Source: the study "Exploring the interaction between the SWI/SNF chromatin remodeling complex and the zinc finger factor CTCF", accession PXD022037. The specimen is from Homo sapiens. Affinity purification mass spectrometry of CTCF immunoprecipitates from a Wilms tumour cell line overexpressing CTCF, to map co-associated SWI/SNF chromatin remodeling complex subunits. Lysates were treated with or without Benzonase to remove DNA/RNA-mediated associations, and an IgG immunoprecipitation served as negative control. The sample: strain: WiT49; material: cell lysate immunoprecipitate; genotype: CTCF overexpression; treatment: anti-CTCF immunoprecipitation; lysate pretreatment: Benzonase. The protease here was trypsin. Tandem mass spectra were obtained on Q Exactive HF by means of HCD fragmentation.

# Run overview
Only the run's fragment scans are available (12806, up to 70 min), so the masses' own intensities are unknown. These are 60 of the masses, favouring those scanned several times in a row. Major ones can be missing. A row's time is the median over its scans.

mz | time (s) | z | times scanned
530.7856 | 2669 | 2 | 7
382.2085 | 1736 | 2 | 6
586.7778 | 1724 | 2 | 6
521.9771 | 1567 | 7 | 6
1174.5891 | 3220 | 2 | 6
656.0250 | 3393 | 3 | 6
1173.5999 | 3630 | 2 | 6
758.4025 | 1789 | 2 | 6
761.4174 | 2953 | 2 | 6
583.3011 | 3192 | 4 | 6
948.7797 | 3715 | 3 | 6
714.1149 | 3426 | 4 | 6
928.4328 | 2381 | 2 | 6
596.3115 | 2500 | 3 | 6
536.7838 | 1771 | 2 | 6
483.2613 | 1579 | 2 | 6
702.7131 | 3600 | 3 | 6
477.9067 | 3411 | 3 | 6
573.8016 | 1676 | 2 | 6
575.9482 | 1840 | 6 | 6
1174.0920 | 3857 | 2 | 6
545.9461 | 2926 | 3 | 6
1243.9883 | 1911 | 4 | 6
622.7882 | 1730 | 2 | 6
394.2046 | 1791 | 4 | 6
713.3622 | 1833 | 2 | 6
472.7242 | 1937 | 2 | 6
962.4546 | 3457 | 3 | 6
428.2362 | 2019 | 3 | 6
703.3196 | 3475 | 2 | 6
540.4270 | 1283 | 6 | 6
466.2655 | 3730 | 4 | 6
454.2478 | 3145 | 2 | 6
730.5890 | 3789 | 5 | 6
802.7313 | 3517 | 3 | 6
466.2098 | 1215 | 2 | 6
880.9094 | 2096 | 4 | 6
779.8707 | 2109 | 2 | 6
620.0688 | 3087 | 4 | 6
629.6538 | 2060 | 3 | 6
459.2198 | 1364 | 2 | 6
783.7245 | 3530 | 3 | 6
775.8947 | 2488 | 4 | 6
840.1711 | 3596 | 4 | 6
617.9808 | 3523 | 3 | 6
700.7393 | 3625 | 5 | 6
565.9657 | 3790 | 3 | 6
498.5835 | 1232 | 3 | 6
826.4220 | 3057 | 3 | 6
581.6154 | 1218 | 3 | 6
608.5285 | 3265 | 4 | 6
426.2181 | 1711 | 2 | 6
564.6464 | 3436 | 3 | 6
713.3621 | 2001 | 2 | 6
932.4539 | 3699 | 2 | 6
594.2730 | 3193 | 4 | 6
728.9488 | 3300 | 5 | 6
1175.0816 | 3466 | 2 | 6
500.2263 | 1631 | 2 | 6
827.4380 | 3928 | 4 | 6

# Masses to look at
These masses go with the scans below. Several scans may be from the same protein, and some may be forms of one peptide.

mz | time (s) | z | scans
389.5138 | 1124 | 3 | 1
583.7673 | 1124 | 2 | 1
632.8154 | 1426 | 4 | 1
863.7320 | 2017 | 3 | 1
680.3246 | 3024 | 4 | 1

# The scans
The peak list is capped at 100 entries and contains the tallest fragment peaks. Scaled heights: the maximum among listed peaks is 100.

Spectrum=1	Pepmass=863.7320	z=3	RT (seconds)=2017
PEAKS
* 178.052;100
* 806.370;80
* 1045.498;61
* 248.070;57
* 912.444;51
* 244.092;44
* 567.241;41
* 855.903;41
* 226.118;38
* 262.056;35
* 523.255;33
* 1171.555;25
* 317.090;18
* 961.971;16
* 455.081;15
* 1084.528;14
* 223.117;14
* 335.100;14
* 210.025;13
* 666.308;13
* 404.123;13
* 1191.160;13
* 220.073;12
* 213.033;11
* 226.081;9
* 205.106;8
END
First choice: SC(cam)SSSSAVIVPQPEDPDRANTSER (90%)
Protein: E3 ubiquitin-protein ligase TRIP12 (TRIP12, Q14669)
Annotated peaks: 1045.498 -> y_9 | 523.255 -> y_9^2+ | 806.370 -> y_14^2+ | 855.903 -> y_15^2+ +V | 912.444 -> y_16^2+ +I | 961.971 -> y_17^2+ +V | 1084.528 -> y_20^2+ +SSA | 1171.555 -> y_22^2+ +SS | 248.070 -> b_2 +SC(cam) | 335.100 -> b_3 +S | 317.090 -> b_3-H2O | 404.123 -> b_4-H2O | 220.073 -> a_2 | 226.118 -> internal PQ | 567.241 -> internal PQPED

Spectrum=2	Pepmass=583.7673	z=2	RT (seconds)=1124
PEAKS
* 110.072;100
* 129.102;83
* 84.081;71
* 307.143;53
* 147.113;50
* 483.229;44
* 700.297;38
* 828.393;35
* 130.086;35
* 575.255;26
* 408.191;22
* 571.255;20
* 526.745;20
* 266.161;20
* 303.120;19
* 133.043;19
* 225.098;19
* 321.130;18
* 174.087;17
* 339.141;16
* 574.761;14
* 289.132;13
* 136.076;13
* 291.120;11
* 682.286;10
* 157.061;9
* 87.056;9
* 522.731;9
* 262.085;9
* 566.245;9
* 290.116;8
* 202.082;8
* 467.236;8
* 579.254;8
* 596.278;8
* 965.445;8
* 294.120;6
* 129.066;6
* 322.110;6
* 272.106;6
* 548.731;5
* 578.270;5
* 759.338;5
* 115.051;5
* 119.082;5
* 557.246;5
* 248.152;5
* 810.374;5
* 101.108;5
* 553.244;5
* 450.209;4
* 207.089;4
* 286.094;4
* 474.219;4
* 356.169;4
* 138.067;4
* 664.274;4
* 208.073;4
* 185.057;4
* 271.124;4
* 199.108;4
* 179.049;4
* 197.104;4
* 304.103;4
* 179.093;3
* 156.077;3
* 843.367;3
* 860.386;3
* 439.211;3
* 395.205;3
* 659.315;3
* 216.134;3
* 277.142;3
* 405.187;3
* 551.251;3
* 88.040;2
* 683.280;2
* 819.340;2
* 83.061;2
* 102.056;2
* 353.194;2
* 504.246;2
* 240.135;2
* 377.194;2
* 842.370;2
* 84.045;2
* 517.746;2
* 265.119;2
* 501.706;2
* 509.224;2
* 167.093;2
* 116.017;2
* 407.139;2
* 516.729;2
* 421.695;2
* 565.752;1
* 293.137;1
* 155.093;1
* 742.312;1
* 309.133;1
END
First choice: NSHKEYTC(cam)K (99%)
Annotated peaks: 147.113 -> y_1 +K | 307.143 -> y_2 +C(cam) | 408.191 -> y_3 +T | 571.255 -> y_4 +Y | 700.297 -> y_5 +E | 828.393 -> y_6 +K | 965.445 -> y_7 +H | 483.229 -> y_7^2+ | 526.745 -> y_8^2+ +S | 202.082 -> b_2 +NS | 339.141 -> b_3 +H | 467.236 -> b_4 +K | 596.278 -> b_5 +E | 759.338 -> b_6 +Y | 860.386 -> b_7 +T | 129.102 -> y_1-H2O | 130.086 -> y_1-NH3 | 289.132 -> y_2-H2O | 290.116 -> y_2-NH3 | 553.244 -> y_4-H2O | 682.286 -> y_5-H2O | 810.374 -> y_6-H2O | 474.219 -> y_7-H2O^2+ | 185.057 -> b_2-NH3 | 321.130 -> b_3-H2O | 450.209 -> b_4-NH3 | 578.270 -> b_5-H2O | 579.254 -> b_5-NH3 | 742.312 -> b_6-NH3 | 843.367 -> b_7-NH3 | 421.695 -> b_7-H2O^2+ | 501.706 -> b_8-H2O^2+ | 87.056 -> a_1 | 174.087 -> a_2 | 574.761 -> prec-H2O^2+ | 575.255 -> prec-NH3^2+ | 197.104 -> internal SH-CO | 207.089 -> internal SH-H2O | 225.098 -> internal SH | 262.085 -> internal TC(cam) | 265.119 -> internal YT | 266.161 -> internal HK | 353.194 -> internal SHK | 377.194 -> internal HKE-H2O | 395.205 -> internal HKE | 84.045 -> E-H2O immonium | 84.081 -> K-NH3 immonium | 101.108 -> K immonium | 102.056 -> E immonium | 110.072 -> H immonium | 133.043 -> C(cam) immonium | 136.076 -> Y immonium

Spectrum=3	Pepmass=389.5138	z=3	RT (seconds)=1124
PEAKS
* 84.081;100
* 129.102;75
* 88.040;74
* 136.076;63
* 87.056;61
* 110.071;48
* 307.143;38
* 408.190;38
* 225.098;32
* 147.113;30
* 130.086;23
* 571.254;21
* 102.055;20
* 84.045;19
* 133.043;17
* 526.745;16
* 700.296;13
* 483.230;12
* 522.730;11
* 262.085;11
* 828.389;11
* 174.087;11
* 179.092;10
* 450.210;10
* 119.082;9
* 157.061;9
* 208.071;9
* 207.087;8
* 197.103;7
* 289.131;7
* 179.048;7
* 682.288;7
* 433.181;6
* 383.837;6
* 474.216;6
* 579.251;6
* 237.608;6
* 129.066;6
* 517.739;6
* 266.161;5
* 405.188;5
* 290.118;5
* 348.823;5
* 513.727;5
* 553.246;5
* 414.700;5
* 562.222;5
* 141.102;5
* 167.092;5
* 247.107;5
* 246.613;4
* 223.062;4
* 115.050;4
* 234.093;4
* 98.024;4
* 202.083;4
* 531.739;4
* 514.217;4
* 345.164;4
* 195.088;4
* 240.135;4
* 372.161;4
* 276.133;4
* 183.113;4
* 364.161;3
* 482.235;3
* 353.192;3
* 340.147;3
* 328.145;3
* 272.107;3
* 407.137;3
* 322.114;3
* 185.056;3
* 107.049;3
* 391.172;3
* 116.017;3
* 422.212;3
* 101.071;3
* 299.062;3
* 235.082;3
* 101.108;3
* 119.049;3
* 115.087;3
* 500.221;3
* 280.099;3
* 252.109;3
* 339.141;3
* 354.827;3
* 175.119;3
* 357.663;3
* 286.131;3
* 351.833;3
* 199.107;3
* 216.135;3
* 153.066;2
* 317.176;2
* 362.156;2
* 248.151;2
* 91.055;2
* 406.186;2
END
Same neutral mass as scan 2, at another charge and at about the same time. Shared peaks include that scan's y_1, y_2, y_3, y_4, y_5, y_6, y_7^2+ and y_8^2+.
First choice: NSHKEYTC(cam)K (99%)
Annotated peaks: 147.113 -> y_1 +K | 307.143 -> y_2 +C(cam) | 408.190 -> y_3 +T | 571.254 -> y_4 +Y | 286.131 -> y_4^2+ | 700.296 -> y_5 +E | 828.389 -> y_6 +K | 414.700 -> y_6^2+ | 483.230 -> y_7^2+ +H | 526.745 -> y_8^2+ +S | 202.083 -> b_2 +NS | 339.141 -> b_3 +H | 129.102 -> y_1-H2O | 130.086 -> y_1-NH3 | 289.131 -> y_2-H2O | 290.118 -> y_2-NH3 | 553.246 -> y_4-H2O | 682.288 -> y_5-H2O | 406.186 -> y_6-NH3^2+ | 517.739 -> y_8-H2O^2+ | 185.056 -> b_2-NH3 | 322.114 -> b_3-NH3 | 450.210 -> b_4-NH3 | 579.251 -> b_5-NH3 | 87.056 -> a_1 | 174.087 -> a_2 | 383.837 -> prec-NH3^3+ | 197.103 -> internal SH-CO | 207.087 -> internal SH-H2O | 225.098 -> internal SH | 234.093 -> internal TC(cam)-CO | 262.085 -> internal TC(cam) | 266.161 -> internal HK | 353.192 -> internal SHK | 482.235 -> internal SHKE | 84.045 -> E-H2O immonium | 84.081 -> K-NH3 immonium | 101.108 -> K immonium | 102.055 -> E immonium | 110.071 -> H immonium | 133.043 -> C(cam) immonium | 136.076 -> Y immonium

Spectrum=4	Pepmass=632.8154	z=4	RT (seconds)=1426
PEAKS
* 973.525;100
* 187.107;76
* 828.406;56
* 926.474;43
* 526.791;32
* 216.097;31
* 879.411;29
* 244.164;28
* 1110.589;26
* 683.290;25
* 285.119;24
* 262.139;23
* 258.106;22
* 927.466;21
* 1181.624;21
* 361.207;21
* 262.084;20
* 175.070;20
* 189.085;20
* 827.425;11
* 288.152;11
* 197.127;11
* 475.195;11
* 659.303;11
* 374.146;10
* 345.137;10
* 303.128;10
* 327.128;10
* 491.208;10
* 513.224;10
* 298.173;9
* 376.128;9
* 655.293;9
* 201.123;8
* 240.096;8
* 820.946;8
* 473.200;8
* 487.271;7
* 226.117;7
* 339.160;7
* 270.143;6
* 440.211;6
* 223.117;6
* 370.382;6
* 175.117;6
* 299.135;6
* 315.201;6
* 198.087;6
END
First choice: SVTSSSQPVTC(cam)NVAHPATNTKVDK (90%)
Annotated peaks: 262.139 -> y_2 +DK | 361.207 -> y_3 +V | 973.525 -> y_9 | 487.271 -> y_9^2+ | 1110.589 -> y_10 +H | 1181.624 -> y_11 +A | 828.406 -> y_15^2+ | 926.474 -> y_17^2+ +PV | 187.107 -> b_2 +SV | 288.152 -> b_3 +T | 270.143 -> b_3-H2O | 659.303 -> b_7-H2O | 175.070 -> internal SS | 189.085 -> internal TS | 197.127 -> internal PV | 198.087 -> internal SQ-H2O | 201.123 -> internal VT | 216.097 -> internal SQ | 226.117 -> internal QP | 262.084 -> internal TC(cam) | 285.119 -> internal SSQ-H2O | 298.173 -> internal PVT | 303.128 -> internal SSQ | 374.146 -> internal C(cam)NV | 376.128 -> internal TC(cam)N | 475.195 -> internal VTC(cam)N

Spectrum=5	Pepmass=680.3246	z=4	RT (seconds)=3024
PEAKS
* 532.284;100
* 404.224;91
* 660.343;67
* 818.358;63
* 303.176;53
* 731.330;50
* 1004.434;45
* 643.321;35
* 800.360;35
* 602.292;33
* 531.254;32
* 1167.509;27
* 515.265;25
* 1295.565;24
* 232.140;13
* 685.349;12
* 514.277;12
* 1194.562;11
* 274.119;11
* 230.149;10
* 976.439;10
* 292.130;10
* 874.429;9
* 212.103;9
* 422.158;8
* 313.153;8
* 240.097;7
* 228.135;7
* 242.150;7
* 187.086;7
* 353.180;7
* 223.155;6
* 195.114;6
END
First choice: (cam)-SRTEAESWYQTKYEELQQTAGR (70%); or another sequence or form (30%)
Protein: Keratin, type II cytoskeletal 5 (KRT5, P13647) (or a close relative), a common contaminant, if the peptide is right
Annotated peaks: 232.140 -> y_2 +GR | 303.176 -> y_3 +A | 404.224 -> y_4 +T | 532.284 -> y_5 +Q | 660.343 -> y_6 +Q | 1194.562 -> y_10 | 531.254 -> b_4 | 602.292 -> b_5 +A | 731.330 -> b_6 +E | 818.358 -> b_7 +S | 1004.434 -> b_8 +W | 1167.509 -> b_9 +Y | 1295.565 -> b_10 +Q | 514.277 -> y_5-H2O | 515.265 -> y_5-NH3 | 643.321 -> y_6-NH3 | 800.360 -> b_7-H2O | 230.149 -> internal TK | 242.150 -> internal LQ | 274.119 -> internal SW | 292.130 -> internal YQ | 422.158 -> internal YEE

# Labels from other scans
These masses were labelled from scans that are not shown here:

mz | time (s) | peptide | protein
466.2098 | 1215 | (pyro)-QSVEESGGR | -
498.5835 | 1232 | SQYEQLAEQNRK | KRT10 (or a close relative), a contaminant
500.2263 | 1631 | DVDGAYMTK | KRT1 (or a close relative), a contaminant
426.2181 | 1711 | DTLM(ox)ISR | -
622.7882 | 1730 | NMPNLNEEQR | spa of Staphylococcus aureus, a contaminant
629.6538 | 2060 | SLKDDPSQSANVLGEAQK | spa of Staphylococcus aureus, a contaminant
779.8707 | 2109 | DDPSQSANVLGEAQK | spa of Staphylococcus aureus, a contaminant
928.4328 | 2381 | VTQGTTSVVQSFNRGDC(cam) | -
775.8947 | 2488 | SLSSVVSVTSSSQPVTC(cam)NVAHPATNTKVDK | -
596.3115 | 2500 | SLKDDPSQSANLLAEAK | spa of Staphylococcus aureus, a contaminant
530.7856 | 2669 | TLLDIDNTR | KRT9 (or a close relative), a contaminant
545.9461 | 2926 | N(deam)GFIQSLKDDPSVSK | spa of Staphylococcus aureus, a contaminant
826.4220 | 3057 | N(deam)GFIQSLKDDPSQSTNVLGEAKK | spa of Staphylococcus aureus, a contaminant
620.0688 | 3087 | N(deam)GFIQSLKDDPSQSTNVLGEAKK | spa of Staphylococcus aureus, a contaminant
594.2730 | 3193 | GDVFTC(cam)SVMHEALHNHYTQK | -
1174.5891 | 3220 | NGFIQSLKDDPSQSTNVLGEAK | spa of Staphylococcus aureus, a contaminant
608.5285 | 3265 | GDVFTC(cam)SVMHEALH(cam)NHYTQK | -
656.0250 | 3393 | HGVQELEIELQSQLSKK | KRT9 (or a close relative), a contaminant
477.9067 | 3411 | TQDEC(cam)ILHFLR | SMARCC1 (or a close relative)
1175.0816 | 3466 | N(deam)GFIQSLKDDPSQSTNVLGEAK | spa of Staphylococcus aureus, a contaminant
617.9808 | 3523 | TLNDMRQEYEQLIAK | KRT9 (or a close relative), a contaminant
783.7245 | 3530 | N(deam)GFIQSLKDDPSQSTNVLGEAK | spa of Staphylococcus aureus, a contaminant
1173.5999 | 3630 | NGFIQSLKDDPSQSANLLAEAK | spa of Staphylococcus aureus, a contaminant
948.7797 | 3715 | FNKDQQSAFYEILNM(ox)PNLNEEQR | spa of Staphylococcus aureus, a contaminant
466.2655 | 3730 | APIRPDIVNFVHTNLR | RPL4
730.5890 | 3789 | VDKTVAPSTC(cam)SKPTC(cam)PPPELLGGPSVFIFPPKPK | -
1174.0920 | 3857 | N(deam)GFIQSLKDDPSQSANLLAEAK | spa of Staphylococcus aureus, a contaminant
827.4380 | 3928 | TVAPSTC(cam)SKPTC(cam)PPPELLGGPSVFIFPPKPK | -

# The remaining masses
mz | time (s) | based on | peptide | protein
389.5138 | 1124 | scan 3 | NSHKEYTC(cam)K | -
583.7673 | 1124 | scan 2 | NSHKEYTC(cam)K | -
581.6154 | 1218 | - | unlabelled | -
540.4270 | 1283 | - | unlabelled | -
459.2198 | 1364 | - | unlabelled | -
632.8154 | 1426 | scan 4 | SVTSSSQPVTC(cam)NVAHPATNTKVDK | -
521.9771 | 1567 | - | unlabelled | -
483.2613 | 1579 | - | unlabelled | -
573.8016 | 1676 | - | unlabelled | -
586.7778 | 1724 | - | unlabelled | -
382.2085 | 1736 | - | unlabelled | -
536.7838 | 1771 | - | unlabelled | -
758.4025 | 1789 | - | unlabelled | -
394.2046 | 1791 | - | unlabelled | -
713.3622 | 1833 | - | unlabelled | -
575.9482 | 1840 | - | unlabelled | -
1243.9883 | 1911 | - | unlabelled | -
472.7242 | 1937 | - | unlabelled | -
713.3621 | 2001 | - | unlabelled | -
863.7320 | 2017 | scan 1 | SC(cam)SSSSAVIVPQPEDPDRANTSER | TRIP12
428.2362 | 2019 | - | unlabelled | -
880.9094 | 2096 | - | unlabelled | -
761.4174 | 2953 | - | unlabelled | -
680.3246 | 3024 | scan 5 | (cam)-SRTEAESWYQTKYEELQQTAGR (uncertain) | KRT5 (or a close relative), a contaminant, if the peptide is right
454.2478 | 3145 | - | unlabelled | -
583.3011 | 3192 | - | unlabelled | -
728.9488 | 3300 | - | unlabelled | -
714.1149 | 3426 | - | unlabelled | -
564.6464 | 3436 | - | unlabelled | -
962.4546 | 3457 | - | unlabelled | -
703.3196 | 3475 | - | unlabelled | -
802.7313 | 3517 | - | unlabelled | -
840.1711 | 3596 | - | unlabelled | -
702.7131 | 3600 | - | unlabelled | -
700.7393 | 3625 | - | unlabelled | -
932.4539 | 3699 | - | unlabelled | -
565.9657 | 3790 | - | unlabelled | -